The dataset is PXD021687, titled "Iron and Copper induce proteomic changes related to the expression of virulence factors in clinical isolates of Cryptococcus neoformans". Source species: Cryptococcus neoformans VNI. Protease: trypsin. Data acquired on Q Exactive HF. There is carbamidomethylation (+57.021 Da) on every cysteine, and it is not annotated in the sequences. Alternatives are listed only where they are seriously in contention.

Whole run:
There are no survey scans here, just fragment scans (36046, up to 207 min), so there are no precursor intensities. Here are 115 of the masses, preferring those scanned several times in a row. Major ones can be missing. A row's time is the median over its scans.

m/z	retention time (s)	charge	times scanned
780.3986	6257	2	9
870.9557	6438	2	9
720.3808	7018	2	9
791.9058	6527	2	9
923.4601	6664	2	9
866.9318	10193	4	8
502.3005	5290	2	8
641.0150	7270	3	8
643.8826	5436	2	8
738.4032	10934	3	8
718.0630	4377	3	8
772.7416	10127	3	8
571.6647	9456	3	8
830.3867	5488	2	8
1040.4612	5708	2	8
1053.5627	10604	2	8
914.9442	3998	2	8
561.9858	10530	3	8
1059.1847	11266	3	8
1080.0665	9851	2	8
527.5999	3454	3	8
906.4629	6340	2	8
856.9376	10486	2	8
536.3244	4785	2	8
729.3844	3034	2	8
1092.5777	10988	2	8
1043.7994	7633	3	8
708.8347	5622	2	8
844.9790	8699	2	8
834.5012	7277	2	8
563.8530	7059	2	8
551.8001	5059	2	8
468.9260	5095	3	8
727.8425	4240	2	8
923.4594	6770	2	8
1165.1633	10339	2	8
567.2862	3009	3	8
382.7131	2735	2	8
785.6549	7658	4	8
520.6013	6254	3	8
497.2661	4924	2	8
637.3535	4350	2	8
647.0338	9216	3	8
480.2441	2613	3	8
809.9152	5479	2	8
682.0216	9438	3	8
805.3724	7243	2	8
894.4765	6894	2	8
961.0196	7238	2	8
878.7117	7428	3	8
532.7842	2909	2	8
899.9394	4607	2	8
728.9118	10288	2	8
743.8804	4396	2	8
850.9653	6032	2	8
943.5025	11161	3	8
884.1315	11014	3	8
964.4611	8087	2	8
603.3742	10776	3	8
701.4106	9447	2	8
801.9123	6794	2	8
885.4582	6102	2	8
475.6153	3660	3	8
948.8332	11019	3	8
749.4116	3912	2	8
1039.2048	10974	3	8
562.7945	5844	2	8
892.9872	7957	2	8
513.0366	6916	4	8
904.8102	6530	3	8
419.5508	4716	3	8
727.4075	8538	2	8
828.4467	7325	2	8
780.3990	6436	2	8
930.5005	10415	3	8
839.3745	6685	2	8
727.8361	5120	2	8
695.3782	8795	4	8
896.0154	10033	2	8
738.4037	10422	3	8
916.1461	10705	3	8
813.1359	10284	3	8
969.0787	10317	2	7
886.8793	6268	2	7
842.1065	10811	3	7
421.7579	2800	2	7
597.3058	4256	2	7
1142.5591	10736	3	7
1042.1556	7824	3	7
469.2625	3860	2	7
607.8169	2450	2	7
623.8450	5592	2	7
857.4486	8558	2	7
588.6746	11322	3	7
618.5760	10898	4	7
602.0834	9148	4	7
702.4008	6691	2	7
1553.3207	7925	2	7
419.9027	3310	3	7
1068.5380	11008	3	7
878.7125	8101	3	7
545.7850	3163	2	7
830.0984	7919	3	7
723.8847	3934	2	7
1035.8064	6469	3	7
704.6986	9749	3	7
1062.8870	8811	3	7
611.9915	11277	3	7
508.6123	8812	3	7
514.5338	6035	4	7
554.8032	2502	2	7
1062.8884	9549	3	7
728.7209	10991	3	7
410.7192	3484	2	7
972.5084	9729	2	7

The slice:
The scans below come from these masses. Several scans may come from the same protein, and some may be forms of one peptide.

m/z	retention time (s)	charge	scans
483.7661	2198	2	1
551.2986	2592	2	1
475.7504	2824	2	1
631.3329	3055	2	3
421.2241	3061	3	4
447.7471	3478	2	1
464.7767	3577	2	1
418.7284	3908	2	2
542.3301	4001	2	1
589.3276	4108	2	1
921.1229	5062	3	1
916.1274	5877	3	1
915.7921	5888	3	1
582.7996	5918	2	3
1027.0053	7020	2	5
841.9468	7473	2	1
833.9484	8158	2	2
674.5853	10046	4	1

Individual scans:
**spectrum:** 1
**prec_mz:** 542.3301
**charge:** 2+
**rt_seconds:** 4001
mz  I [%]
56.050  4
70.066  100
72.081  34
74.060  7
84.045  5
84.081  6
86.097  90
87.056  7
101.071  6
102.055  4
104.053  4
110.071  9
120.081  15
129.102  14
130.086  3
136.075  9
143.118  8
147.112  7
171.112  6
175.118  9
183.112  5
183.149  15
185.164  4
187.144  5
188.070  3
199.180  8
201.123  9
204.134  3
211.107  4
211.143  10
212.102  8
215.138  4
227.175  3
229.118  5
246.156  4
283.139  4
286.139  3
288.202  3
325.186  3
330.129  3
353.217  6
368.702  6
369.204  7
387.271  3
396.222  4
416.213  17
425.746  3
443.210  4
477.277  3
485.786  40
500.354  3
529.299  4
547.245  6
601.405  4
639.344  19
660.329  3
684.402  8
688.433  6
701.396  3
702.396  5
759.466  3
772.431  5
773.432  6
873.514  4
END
Rank 1: LPNASTIVIR
Estimated confidence: secure, 99%
Peak assignments:
P immonium 70.066
V immonium 72.081
T immonium 74.060
L/I immonium 86.097
N immonium 87.056
y1 175.118
a2 183.149
int. TI-CO 187.144
b2 211.143
int. PN 212.102
int. TI 215.138
int. PNA 283.139
y2 288.202
b3 325.186
y3 387.271
b4 396.222
y9-NH3^2 477.277
y9^2 485.786
y4 500.354
y5 601.405
y6 688.433
y7 759.466
y8 873.514

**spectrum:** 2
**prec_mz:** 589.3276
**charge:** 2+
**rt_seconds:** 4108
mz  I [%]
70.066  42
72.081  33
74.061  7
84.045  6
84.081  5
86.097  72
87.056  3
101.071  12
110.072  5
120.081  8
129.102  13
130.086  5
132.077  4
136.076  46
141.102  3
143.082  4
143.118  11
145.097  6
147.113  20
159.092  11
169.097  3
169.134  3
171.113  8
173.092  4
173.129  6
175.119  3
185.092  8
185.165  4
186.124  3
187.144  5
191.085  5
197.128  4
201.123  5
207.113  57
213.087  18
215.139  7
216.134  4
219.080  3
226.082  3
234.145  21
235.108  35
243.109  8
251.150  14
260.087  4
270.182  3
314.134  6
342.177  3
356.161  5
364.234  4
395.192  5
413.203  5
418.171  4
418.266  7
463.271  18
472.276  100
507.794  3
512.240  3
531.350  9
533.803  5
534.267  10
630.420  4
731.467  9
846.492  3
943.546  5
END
Rank 1: YAPDTVIGTIK
Estimated confidence: secure, 99%
Peak assignments:
P immonium 70.066
V immonium 72.081
T immonium 74.061
K-NH3 immonium 84.081
L/I immonium 86.097
y1-H2O 129.102
y1-NH3 130.086
Y immonium 136.076
int. AP-CO 141.102
int. IG-CO 143.118
y1 147.113
int. AP 169.097
int. IG 171.113
int. TV-CO 173.129
int. PD-CO 185.092
int. TI-CO 187.144
int. TI-H2O 197.128
int. TV 201.123
a2 207.113
int. PD 213.087
int. TI 215.139
b2 235.108
int. VIG 270.182
int. PDT 314.134
int. PDTV 413.203
y4 418.266
y9-H2O^2 463.271
y9^2 472.276
y10^2 507.794
y5 531.350
y6 630.420
y7 731.467
y8 846.492
y9 943.546

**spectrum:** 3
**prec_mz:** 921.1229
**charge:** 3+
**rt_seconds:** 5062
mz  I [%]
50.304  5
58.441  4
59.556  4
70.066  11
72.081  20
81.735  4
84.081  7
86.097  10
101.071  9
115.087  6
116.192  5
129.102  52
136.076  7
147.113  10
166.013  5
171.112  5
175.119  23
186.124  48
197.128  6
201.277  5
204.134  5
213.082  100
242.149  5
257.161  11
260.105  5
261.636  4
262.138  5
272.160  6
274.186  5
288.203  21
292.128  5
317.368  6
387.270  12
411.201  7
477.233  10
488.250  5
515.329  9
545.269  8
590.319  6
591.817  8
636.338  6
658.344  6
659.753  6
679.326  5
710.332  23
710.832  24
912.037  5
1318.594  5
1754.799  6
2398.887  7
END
Rank 1: GKPQGQYQLTVAAPCGWEQM[+15.9949]QVLR
Estimated confidence: probable, 90%
Peak assignments:
P immonium 70.066
V immonium 72.081
K-NH3 immonium 84.081
L/I immonium 86.097
Q immonium 101.071
Y immonium 136.076
y1 175.119
b2 186.124
int. VAA 242.149
int. TVA 272.160
y2 288.203
y3 387.270
int. PQGQ 411.201
int. M[+15.9949]QVL 488.250
y4 515.329
b11-H2O^2 591.817
b12^2 636.338
y11^2 710.332
y11^2 isotope 710.832

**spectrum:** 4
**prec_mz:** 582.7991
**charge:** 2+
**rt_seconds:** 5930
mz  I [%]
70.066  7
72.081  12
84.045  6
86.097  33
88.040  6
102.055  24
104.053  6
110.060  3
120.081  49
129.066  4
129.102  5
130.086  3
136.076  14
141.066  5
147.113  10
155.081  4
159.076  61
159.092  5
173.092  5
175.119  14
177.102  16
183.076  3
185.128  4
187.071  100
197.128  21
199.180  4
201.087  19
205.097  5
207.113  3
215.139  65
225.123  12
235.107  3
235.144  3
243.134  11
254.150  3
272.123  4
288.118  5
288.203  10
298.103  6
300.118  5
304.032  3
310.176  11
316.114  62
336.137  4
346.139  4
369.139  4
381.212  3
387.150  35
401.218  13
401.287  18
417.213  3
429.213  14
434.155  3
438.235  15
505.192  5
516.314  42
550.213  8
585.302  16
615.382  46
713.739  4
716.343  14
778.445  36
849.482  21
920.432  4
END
Rank 1: DAEAYVDLLR
Estimated confidence: secure, 99%
Peak assignments:
V immonium 72.081
E-H2O immonium 84.045
L/I immonium 86.097
a1 88.040
E immonium 102.055
Y immonium 136.076
a2 159.076
int. AE-CO 173.092
y1 175.119
int. AE-H2O 183.076
b2 187.071
int. AE 201.087
int. AY-CO 207.113
int. AY 235.107
int. AEA 272.123
a3 288.118
y2 288.203
b3-H2O 298.103
b3 316.114
b4-H2O 369.139
y6-NH3^2 381.212
b4 387.150
y3 401.287
y4 516.314
b5 550.213
y5 615.382
y6 778.445
y7 849.482
Another precursor seems to contribute: EIGFMFGAYK, charge 2, m/z 581.78; its peaks: y1 147.113, b2 243.134, y2 310.176, y4 438.235, y5 585.302, y6 716.343, y8 920.432

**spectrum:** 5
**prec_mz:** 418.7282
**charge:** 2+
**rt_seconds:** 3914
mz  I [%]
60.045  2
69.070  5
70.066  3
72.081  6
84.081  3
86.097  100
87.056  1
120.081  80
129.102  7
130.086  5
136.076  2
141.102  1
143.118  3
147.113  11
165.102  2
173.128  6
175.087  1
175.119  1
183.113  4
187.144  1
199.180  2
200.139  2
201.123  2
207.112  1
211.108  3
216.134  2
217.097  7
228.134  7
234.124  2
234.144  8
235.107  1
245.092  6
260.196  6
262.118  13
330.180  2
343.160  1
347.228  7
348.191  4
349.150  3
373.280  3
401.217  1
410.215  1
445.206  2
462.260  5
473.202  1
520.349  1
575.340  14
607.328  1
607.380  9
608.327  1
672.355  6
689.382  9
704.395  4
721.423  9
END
Rank 1: FNLDLSK
Estimated confidence: secure, 99%
Peak assignments:
S immonium 60.045
K-NH3 immonium 84.081
L/I immonium 86.097
N immonium 87.056
F immonium 120.081
y1-H2O 129.102
y1-NH3 130.086
y1 147.113
int. LS-CO 173.128
int. LS-H2O 183.113
int. NL-CO 200.139
int. LS 201.123
y2-H2O 216.134
int. NL 228.134
a2 234.124
y2 234.144
b2-NH3 245.092
b2 262.118
int. NLD 343.160
y3 347.228
parent-NH3^2 410.215
y4 462.260
b4-NH3 473.202
y5 575.340
y6-NH3 672.355
y6 689.382

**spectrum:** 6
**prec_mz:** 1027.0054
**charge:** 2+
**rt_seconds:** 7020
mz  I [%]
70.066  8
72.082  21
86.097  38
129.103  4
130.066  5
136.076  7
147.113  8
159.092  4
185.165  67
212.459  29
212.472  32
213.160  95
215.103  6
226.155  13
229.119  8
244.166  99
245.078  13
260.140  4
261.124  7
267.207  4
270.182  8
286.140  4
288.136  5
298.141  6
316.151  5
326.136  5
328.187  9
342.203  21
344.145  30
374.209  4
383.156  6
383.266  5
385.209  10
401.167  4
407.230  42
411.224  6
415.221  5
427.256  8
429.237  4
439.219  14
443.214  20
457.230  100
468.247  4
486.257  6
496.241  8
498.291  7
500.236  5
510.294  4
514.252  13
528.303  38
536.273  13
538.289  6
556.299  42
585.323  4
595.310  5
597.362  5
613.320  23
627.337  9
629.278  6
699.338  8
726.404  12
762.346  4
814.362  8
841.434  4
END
Rank 1: LVEDVGLDGLDIDYEYPK
Estimated confidence: secure, 99%
Peak assignments:
P immonium 70.066
V immonium 72.082
L/I immonium 86.097
y1-H2O 129.103
Y immonium 136.076
y1 147.113
a2 185.165
b2 213.160
int. DV 215.103
y2-H2O 226.155
int. VE 229.119
y2 244.166
int. ED 245.078
int. YP 261.124
int. VGL 270.182
int. GLD 286.140
int. VED-H2O 326.136
b3 342.203
int. VED 344.145
int. DVGL 385.209
int. EDVG 401.167
y3 407.230
a4 429.237
b4-H2O 439.219
int. VEDV 443.214
b4 457.230
a5 528.303
y4 536.273
b5-H2O 538.289
b5 556.299
a6 585.323
b6-H2O 595.310
b6 613.320
y5 699.338
b7 726.404
y6 814.362
b8 841.434

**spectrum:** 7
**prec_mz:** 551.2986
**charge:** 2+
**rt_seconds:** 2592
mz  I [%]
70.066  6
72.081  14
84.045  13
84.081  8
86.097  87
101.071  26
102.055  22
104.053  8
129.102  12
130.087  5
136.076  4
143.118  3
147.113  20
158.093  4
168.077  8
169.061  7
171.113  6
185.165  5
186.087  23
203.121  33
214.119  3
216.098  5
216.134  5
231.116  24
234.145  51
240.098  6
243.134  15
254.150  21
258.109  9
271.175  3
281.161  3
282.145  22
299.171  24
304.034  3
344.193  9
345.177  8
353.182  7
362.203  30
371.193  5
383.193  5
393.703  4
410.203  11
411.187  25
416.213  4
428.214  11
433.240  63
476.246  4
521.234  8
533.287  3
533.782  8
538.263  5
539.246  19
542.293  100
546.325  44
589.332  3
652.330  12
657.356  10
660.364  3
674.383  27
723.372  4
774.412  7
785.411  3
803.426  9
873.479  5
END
Rank 1: QGLEQLAQSK
Estimated confidence: secure, 99%
Peak assignments:
E-H2O immonium 84.045
K-NH3 immonium 84.081
L/I immonium 86.097
a1 101.071
E immonium 102.055
y1-H2O 129.102
y1-NH3 130.087
int. GL-CO 143.118
y1 147.113
a2 158.093
b2-H2O 168.077
b2-NH3 169.061
int. GL 171.113
b2 186.087
int. QS 216.098
y2-H2O 216.134
y2 234.145
int. EQ-H2O 240.098
int. LE 243.134
int. EQ 258.109
a3 271.175
b3-H2O 281.161
b3-NH3 282.145
b3 299.171
y3-H2O 344.193
y3-NH3 345.177
int. LEQ-H2O 353.182
y3 362.203
int. LEQ 371.193
y7-NH3^2 393.703
b4-H2O 410.203
b4-NH3 411.187
y4-NH3 416.213
b4 428.214
y4 433.240
b5-H2O 538.263
b5-NH3 539.246
parent-H2O^2 542.293
y5 546.325
b6-NH3 652.330
y6-NH3 657.356
y6 674.383
b7-NH3 723.372
y7-H2O 785.411
y7 803.426
Another precursor seems to contribute: MVVNALNSGAK, charge 2, m/z 552.30; its peaks: b2 231.116, y5 476.246, y6 589.332, y7 660.364, y8 774.412, y9 873.479

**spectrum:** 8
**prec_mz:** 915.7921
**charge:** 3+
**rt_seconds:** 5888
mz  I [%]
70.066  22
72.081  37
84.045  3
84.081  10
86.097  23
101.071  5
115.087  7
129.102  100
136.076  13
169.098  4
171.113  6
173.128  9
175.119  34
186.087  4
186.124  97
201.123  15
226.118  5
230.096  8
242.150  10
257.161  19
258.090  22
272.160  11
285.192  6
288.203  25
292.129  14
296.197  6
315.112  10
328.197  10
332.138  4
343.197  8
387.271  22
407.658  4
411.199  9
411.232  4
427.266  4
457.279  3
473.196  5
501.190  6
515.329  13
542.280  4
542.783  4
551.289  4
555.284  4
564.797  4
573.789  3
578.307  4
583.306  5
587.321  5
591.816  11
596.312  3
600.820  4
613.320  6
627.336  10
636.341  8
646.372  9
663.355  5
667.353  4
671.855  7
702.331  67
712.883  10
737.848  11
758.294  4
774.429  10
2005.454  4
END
Compared with scan 3, the neutral mass is about 15.99 Da lighter. Recurring here: scan 3's b2, b12^2, y1, y2, y3 and y4. Shifted by that mass, divided by the ion's charge: scan 3's y11^2 to 702.331.
Rank 1: GKPQGQYQLTVAAPCGWEQMQVLR
Estimated confidence: secure, 99%
Peak assignments:
P immonium 70.066
V immonium 72.081
E-H2O immonium 84.045
K-NH3 immonium 84.081
L/I immonium 86.097
Q immonium 101.071
Y immonium 136.076
b2-NH3 169.098
int. VA 171.113
int. TV-CO 173.128
y1 175.119
int. QG 186.087
b2 186.124
int. TV 201.123
b5-NH3^2 226.118
int. PC-CO 230.096
int. QL 242.150
int. PC 258.090
int. TVA 272.160
y2 288.203
int. QY 292.129
int. PCG 315.112
int. QLT 343.197
y3 387.271
int. PQGQ 411.199
b4 411.232
int. PCGW 501.190
y4 515.329
b10-H2O^2 542.280
b10-H2O^2 isotope 542.783
b10^2 551.289
y9^2 573.789
b6-H2O 578.307
b11-H2O^2 591.816
b6 596.312
b11^2 600.820
b12-H2O^2 627.336
b12^2 636.341
y5 646.372
b13^2 671.855
y11^2 702.331
y12^2 737.848
int. PCGWEQ 758.294
y6 774.429

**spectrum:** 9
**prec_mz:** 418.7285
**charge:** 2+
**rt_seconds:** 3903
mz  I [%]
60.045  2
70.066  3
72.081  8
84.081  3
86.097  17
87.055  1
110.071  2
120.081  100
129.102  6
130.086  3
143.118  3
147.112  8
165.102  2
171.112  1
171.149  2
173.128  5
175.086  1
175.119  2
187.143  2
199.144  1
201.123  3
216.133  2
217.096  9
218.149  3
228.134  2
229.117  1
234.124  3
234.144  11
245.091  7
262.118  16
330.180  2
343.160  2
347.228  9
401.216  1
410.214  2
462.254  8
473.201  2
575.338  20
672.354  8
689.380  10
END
Same precursor as scan 5 and at about the same time. Shared peaks include that scan's b2, y1, y2, y3, y4, y5 and y6.
Rank 1: FNLDLSK
Estimated confidence: secure, 99%
Peak assignments:
S immonium 60.045
K-NH3 immonium 84.081
L/I immonium 86.097
N immonium 87.055
F immonium 120.081
y1-H2O 129.102
y1-NH3 130.086
y1 147.112
int. LS-CO 173.128
int. LS 201.123
y2-H2O 216.133
int. NL 228.134
int. LD 229.117
a2 234.124
y2 234.144
b2-NH3 245.091
b2 262.118
int. NLD 343.160
y3 347.228
parent-NH3^2 410.214
y4 462.254
b4-NH3 473.201
y5 575.338
y6-NH3 672.354
y6 689.380

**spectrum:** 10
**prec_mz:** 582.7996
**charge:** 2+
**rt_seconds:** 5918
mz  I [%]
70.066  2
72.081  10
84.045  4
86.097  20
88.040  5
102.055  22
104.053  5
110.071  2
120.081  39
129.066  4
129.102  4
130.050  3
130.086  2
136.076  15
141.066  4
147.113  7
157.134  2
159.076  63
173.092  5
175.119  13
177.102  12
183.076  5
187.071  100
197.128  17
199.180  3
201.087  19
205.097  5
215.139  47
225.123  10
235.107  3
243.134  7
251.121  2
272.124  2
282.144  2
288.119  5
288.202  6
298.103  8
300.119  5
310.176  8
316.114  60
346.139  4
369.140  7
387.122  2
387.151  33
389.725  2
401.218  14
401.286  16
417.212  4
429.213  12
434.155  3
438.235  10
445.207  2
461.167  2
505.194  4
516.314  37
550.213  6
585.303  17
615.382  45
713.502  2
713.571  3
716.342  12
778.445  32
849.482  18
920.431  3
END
The same precursor as scan 4 and at about the same time. The peaks in common include that scan's b5, y1, y2, y3, y4, y5, y6 and y7.
Rank 1: DAEAYVDLLR
Estimated confidence: secure, 99%
Peak assignments:
V immonium 72.081
E-H2O immonium 84.045
L/I immonium 86.097
a1 88.040
E immonium 102.055
Y immonium 136.076
a2 159.076
int. AE-CO 173.092
y1 175.119
int. AE-H2O 183.076
b2 187.071
int. AE 201.087
int. AY 235.107
int. AEA 272.124
a3 288.119
y2 288.202
b3-H2O 298.103
b3 316.114
b4-H2O 369.140
b4 387.151
y6^2 389.725
y3 401.286
y4 516.314
b5 550.213
y5 615.382
y6 778.445
y7 849.482
Another precursor seems to contribute: EIGFMFGAYK, charge 2, m/z 581.78; its peaks: y1 147.113, b2 243.134, y2 310.176, y4 438.235, y5 585.303, y6 716.342, y8 920.431

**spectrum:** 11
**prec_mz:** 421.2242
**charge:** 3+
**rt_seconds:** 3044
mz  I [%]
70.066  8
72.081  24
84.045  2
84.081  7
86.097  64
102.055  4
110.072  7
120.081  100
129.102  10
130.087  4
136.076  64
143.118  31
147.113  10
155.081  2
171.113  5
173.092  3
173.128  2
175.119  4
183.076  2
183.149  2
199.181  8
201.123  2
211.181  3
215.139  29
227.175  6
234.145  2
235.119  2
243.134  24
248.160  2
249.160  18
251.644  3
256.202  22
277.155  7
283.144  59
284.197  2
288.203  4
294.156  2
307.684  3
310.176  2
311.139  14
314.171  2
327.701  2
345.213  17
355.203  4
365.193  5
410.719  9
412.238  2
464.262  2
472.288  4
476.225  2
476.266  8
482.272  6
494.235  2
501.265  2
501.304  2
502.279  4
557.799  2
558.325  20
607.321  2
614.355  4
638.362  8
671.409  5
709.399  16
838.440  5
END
Rank 1: FYLEAGVHPTK
Estimated confidence: secure, 99%
Peak assignments:
P immonium 70.066
V immonium 72.081
E-H2O immonium 84.045
K-NH3 immonium 84.081
L/I immonium 86.097
E immonium 102.055
H immonium 110.072
F immonium 120.081
y1-H2O 129.102
y1-NH3 130.087
Y immonium 136.076
y1 147.113
int. LE-CO 215.139
int. HP 235.119
int. LE 243.134
y2 248.160
int. YL-CO 249.160
int. YL 277.155
a2 283.144
int. GVH 294.156
b2 311.139
int. LEA 314.171
y3 345.213
y7^2 355.203
int. AGVH 365.193
y8-H2O^2 410.719
y4-H2O 464.262
y9^2 476.266
y4 482.272
y10^2 557.799
y6 638.362
y7 709.399
y8 838.440

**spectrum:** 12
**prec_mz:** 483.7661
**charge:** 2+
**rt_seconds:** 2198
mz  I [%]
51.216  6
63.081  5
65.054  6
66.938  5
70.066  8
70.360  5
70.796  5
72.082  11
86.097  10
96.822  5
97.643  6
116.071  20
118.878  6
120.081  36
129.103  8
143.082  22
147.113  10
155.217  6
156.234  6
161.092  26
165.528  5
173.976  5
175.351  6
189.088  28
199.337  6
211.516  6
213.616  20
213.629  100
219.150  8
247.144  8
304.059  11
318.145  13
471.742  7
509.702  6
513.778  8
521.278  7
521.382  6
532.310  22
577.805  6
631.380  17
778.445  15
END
Rank 1: STFVQSAVK
Estimated confidence: secure, 99%
Peak assignments:
V immonium 72.082
F immonium 120.081
y1-H2O 129.103
y1 147.113
a2 161.092
b2 189.088
b3-H2O 318.145
y5 532.310
y6 631.380
y7 778.445

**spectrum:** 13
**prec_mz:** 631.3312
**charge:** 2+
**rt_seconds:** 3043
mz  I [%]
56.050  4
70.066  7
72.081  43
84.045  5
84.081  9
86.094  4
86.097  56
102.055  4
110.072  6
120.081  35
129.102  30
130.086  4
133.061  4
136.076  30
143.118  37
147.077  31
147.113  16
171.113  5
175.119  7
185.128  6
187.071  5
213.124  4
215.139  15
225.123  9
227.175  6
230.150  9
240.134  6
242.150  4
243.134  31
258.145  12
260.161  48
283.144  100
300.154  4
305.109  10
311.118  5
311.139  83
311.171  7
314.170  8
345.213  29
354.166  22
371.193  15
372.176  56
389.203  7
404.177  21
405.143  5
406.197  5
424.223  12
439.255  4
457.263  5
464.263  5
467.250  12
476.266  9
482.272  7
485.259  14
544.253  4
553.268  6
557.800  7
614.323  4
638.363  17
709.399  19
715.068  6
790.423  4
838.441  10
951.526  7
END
Same neutral mass as scan 11, in a different charge state and at about the same time. Recurring here: that scan's y1, y3, y4, y6, y7, y8, y9^2 and y10^2.
Rank 1: FYLEAGVHPTK
Estimated confidence: secure, 99%
Peak assignments:
P immonium 70.066
V immonium 72.081
E-H2O immonium 84.045
K-NH3 immonium 84.081
L/I immonium 86.097
E immonium 102.055
H immonium 110.072
F immonium 120.081
y1-H2O 129.102
y1-NH3 130.086
Y immonium 136.076
y1 147.113
int. LE-CO 215.139
int. LE-H2O 225.123
y2-H2O 230.150
int. LE 243.134
a2 283.144
b2 311.139
y6-NH3^2 311.171
int. LEA 314.170
y3 345.213
int. LEAG 371.193
int. YLE 406.197
b3 424.223
y4-H2O 464.263
y9^2 476.266
y4 482.272
b4 553.268
y10^2 557.800
y6 638.363
y7 709.399
y8 838.441
y9 951.526

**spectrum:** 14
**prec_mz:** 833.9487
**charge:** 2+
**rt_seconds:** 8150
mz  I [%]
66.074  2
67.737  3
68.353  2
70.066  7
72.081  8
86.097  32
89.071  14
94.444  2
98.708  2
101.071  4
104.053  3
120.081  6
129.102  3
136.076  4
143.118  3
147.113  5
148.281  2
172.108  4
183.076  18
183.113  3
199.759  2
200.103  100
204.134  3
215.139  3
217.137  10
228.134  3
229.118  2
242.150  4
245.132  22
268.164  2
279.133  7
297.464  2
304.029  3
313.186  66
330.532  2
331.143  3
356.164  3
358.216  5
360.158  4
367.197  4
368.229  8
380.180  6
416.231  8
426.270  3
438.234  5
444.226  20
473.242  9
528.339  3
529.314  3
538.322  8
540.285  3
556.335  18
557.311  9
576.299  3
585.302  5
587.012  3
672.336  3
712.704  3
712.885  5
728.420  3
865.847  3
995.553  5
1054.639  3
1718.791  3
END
Rank 1: AQLMLDPTVLFAGYK
Estimated confidence: secure, 99%
Peak assignments:
P immonium 70.066
V immonium 72.081
L/I immonium 86.097
Q immonium 101.071
M immonium 104.053
F immonium 120.081
y1-H2O 129.102
Y immonium 136.076
y1 147.113
a2 172.108
b2-NH3 183.076
b2 200.103
int. LM-CO 217.137
int. LD 229.118
int. QL 242.150
int. LM 245.132
b3 313.186
int. LML 358.216
int. MLD 360.158
y3 367.197
a4 416.231
y4 438.234
b4 444.226
int. LMLD 473.242
a5 529.314
b5-NH3 540.285
b5 557.311
y5 585.302
b6 672.336
y9 995.553

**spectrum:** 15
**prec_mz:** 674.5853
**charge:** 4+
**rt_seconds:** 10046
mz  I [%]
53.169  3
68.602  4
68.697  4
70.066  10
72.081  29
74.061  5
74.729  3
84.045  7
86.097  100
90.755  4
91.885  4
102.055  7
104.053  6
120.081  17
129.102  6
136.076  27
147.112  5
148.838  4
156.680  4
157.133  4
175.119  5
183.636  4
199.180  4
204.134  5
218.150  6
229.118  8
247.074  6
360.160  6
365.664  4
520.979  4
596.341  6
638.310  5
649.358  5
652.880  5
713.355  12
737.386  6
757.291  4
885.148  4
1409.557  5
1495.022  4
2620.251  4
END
Rank 1: no reliable match

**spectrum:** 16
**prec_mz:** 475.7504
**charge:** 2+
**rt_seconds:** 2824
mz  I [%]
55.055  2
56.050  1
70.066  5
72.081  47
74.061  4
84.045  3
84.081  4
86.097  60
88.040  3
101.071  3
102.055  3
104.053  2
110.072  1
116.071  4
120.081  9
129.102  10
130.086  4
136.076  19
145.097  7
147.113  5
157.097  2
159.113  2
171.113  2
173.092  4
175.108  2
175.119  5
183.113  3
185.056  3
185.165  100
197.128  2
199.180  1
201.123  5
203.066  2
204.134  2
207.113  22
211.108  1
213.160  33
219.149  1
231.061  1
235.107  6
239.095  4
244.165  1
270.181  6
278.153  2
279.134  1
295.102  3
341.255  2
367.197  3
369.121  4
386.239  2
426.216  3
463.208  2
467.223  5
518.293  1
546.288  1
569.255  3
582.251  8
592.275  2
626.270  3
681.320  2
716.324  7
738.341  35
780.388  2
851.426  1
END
Rank 1: VIGVDYER
Estimated confidence: secure, 99%
Peak assignments:
V immonium 72.081
E-H2O immonium 84.045
L/I immonium 86.097
D immonium 88.040
E immonium 102.055
int. GV-CO 129.102
Y immonium 136.076
int. GV 157.097
int. IG 171.113
y1 175.119
a2 185.165
b2 213.160
b3 270.181
y7^2 426.216
y3 467.223
y4 582.251
y5 681.320
y6 738.341
y7 851.426

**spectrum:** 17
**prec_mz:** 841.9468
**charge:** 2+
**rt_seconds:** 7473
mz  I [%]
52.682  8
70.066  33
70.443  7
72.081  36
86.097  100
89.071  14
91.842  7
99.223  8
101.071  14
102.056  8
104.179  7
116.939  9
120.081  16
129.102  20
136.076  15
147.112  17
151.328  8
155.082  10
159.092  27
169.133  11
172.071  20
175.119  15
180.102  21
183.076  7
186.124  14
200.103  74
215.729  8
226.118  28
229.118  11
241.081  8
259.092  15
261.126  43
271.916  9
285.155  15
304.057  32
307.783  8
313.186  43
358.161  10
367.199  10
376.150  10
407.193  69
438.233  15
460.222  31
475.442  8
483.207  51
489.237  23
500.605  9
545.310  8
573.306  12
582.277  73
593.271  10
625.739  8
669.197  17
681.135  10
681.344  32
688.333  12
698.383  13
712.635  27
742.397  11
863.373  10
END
Compared with scan 14, the neutral mass is about 16.00 Da heavier. Shared peaks include scan 14's b2, b3, y1, y3 and y4. Shifted by that mass: that scan's b4 to 460.222, b5 to 573.306, b6 to 688.333.
Rank 1: AQLM[+15.9949]LDPTVLFAGYK
Estimated confidence: secure, 99%
Peak assignments:
P immonium 70.066
V immonium 72.081
L/I immonium 86.097
Q immonium 101.071
F immonium 120.081
y1-H2O 129.102
Y immonium 136.076
y1 147.112
b2-NH3 183.076
b2 200.103
b3 313.186
y3 367.199
int. M[+15.9949]LD 376.150
y4 438.233
b4 460.222
int. LM[+15.9949]LD 489.237
a5 545.310
b5 573.306
b6 688.333
y6 698.383
y13^2 742.397

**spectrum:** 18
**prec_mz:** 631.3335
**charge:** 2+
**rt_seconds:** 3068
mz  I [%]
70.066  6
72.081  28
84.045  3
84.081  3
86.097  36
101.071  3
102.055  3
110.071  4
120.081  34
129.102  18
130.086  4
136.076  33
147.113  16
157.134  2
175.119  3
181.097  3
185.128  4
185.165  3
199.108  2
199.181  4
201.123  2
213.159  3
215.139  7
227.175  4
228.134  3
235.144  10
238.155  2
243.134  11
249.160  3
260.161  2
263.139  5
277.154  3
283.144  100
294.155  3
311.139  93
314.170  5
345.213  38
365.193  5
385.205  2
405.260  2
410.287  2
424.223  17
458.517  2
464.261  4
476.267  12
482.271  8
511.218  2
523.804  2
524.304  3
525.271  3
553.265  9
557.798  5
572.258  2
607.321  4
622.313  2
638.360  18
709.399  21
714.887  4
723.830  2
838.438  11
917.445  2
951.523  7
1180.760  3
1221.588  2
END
The same neutral mass as scan 11, at another charge and at about the same time. Shared peaks include scan 11's y1, y3, y4, y6, y7, y8, y9^2 and y10^2.
Rank 1: FYLEAGVHPTK
Estimated confidence: secure, 99%
Peak assignments:
P immonium 70.066
V immonium 72.081
E-H2O immonium 84.045
K-NH3 immonium 84.081
L/I immonium 86.097
E immonium 102.055
H immonium 110.071
F immonium 120.081
y1-H2O 129.102
y1-NH3 130.086
Y immonium 136.076
y1 147.113
int. PT-H2O 181.097
int. PT 199.108
int. LE-CO 215.139
int. AGV 228.134
int. LE 243.134
int. YL-CO 249.160
int. YL 277.154
a2 283.144
int. GVH 294.155
b2 311.139
int. LEA 314.170
y3 345.213
int. AGVH 365.193
b3 424.223
y4-H2O 464.261
y9^2 476.267
y4 482.271
a4 525.271
b4 553.265
y10^2 557.798
y6 638.360
y7 709.399
y8 838.438
b8 917.445
y9 951.523

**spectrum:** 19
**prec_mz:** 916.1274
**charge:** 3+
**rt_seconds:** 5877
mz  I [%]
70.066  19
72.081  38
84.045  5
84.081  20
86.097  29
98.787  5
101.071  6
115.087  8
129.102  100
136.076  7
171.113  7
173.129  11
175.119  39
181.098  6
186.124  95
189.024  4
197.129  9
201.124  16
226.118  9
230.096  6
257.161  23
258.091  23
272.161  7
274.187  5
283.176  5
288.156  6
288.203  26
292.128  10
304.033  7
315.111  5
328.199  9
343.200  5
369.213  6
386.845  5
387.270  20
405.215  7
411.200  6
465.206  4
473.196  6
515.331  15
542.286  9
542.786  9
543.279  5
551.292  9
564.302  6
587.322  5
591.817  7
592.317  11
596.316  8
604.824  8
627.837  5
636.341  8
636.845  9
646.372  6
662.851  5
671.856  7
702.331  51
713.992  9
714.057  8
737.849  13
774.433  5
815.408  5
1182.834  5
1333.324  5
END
Rank 1: GKPQGQYQLTVAAPCGWEQMQVLR with an M+1 precursor
Estimated confidence: secure, 99%
Peak assignments:
P immonium 70.066
V immonium 72.081
E-H2O immonium 84.045
K-NH3 immonium 84.081
L/I immonium 86.097
Q immonium 101.071
Y immonium 136.076
int. VA 171.113
int. TV-CO 173.129
y1 175.119
b2 186.124
int. TV 201.124
b5-NH3^2 226.118
int. PC-CO 230.096
int. PC 258.091
int. TVA 272.161
b3 283.176
y2 288.203
int. QY 292.128
int. PCG 315.111
int. QLT 343.200
y3 387.270
int. YQL 405.215
int. PQGQ 411.200
y4 515.331
b10-H2O^2 542.286
b10-H2O^2 isotope 542.786
b10^2 551.292
b11-H2O^2 591.817
b11-H2O^2 isotope 592.317
b6 596.316
b12^2 636.341
b12^2 isotope 636.845
y5 646.372
b13-H2O^2 662.851
b13^2 671.856
y11^2 702.331
y12^2 737.849
y6 774.433

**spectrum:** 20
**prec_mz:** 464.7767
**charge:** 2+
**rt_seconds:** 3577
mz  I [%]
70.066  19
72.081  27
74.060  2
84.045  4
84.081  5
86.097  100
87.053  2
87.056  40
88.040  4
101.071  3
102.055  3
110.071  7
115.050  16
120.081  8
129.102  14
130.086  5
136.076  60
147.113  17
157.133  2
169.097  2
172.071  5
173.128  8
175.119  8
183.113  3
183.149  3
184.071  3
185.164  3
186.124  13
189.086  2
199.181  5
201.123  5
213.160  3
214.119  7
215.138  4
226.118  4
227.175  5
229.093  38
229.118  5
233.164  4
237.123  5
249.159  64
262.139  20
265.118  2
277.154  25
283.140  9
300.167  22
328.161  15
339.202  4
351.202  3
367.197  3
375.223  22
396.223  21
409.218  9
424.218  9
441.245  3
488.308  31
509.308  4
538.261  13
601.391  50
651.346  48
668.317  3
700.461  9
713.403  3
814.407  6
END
Rank 1: GGNVLLLDK
Estimated confidence: secure, 99%
Peak assignments:
V immonium 72.081
K-NH3 immonium 84.081
L/I immonium 86.097
a2 87.056
D immonium 88.040
b2 115.050
y1-H2O 129.102
y1-NH3 130.086
y1 147.113
int. GN 172.071
int. VL-CO 185.164
int. NV-CO 186.124
int. LL-CO 199.181
int. LD-CO 201.123
int. VL 213.160
int. NV 214.119
int. LL 227.175
b3 229.093
int. LD 229.118
y2 262.139
a4 300.167
b4 328.161
y3 375.223
b5-NH3 424.218
b5 441.245
y4 488.308
y5 601.391
y6 700.461

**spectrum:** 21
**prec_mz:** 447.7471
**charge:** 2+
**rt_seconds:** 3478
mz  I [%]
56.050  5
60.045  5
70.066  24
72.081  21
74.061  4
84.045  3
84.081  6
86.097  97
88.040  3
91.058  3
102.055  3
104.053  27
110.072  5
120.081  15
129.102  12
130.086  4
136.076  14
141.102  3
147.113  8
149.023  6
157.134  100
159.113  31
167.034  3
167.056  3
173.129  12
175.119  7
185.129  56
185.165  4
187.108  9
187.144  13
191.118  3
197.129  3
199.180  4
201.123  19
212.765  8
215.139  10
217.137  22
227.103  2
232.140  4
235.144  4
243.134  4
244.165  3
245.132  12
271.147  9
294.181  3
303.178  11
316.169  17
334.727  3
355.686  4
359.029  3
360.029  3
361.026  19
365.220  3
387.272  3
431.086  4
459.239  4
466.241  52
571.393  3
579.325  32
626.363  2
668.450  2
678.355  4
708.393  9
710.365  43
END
Rank 1: AIMLYAGR
Estimated confidence: secure, 99%
Peak assignments:
L/I immonium 86.097
M immonium 104.053
Y immonium 136.076
a2 157.134
y1 175.119
b2 185.129
int. IM-CO 217.137
y2 232.140
int. IM 245.132
y3 303.178
b3 316.169
y6^2 355.686
y4 466.241
y5 579.325
y6 710.365

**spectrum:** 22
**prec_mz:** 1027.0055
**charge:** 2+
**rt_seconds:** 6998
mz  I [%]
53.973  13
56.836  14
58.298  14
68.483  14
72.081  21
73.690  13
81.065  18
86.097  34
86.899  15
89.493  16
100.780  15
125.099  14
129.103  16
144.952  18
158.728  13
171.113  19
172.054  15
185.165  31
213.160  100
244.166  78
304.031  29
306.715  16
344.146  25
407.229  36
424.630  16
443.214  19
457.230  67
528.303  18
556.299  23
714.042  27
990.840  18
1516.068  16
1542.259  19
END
Same precursor as scan 6 and at about the same time. Recurring here: scan 6's b2, b4, b5, y2 and y3.
Rank 1: LVEDVGLDGLDIDYEYPK
Estimated confidence: probable, 90%
Peak assignments:
V immonium 72.081
L/I immonium 86.097
y1-H2O 129.103
int. GL 171.113
a2 185.165
b2 213.160
y2 244.166
int. VED 344.146
y3 407.229
int. VEDV 443.214
b4 457.230
a5 528.303
b5 556.299

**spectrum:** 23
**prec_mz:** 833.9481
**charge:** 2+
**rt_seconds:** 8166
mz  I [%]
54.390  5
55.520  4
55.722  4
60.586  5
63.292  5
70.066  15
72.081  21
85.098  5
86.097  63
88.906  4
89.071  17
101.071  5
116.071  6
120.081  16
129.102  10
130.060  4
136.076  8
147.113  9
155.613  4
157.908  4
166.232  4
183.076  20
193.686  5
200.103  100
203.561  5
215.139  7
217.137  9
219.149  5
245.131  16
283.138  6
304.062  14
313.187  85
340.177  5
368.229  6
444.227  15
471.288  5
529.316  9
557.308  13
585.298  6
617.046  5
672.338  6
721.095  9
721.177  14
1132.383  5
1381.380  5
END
The same precursor as scan 14 and at about the same time. Shared peaks include scan 14's b2, b3, b4, b5, b6, y1 and y5.
Rank 1: AQLMLDPTVLFAGYK
Estimated confidence: secure, 99%
Peak assignments:
P immonium 70.066
V immonium 72.081
L/I immonium 86.097
Q immonium 101.071
F immonium 120.081
y1-H2O 129.102
Y immonium 136.076
y1 147.113
b2-NH3 183.076
b2 200.103
int. LM-CO 217.137
int. LM 245.131
b3 313.187
b4 444.227
a5 529.316
b5 557.308
y5 585.298
b6 672.338

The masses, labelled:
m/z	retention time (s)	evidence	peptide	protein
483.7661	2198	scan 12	STFVQSAVK	chitinase (J9VT91)
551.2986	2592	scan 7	QGLEQLAQSK	chitinase (J9VT91)
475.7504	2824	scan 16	VIGVDYER	fumarate reductase (NADH) (J9VYC0)
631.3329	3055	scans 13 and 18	FYLEAGVHPTK	chitinase (J9VT91)
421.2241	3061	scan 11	FYLEAGVHPTK	chitinase (J9VT91)
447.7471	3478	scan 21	AIMLYAGR	fumarate reductase (NADH) (J9VYC0)
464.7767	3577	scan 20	GGNVLLLDK	fumarate reductase (NADH) (J9VYC0)
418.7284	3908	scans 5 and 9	FNLDLSK	fumarate reductase (NADH) (J9VYC0)
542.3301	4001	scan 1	LPNASTIVIR	DNA-directed RNA polymerase II subunit RPB11 (J9VIJ3)
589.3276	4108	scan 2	YAPDTVIGTIK	fumarate reductase (NADH) (J9VYC0)
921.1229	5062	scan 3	GKPQGQYQLTVAAPCGWEQM[+15.9949]QVLR	chitinase (J9VT91)
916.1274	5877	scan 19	GKPQGQYQLTVAAPCGWEQMQVLR with an M+1 precursor	chitinase (J9VT91)
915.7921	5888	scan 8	GKPQGQYQLTVAAPCGWEQMQVLR	chitinase (J9VT91)
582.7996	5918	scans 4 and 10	DAEAYVDLLR	chitinase (J9VT91)
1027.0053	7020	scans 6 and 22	LVEDVGLDGLDIDYEYPK	chitinase (J9VT91)
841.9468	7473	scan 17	AQLM[+15.9949]LDPTVLFAGYK	DNA-directed RNA polymerase II subunit RPB11 (J9VIJ3)
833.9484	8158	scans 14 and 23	AQLMLDPTVLFAGYK	DNA-directed RNA polymerase II subunit RPB11 (J9VIJ3)
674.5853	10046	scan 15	unlabelled	-

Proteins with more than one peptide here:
- Scans 1, 14, 17 and 23: 2 peptides of DNA-directed RNA polymerase II subunit RPB11 (CNAG_03730, J9VIJ3). These scans cover residues 27-36 and 48-62 of its 162 residues.
- Scans 2, 5, 9, 16, 20 and 21: 5 peptides of fumarate reductase (NADH) (CNAG_07862, J9VYC0). These scans cover residues 26-34, 104-110, 171-178, 601-608 and 626-636 of its 637 residues.
- Scans 3, 4, 6, 7, 8, 10, 11, 12, 13, 18, 19 and 22: 6 peptides of chitinase (CNAG_03412, J9VT91). These scans cover residues 178-204, 208-217, 221-254 and 302-312 of its 452 residues.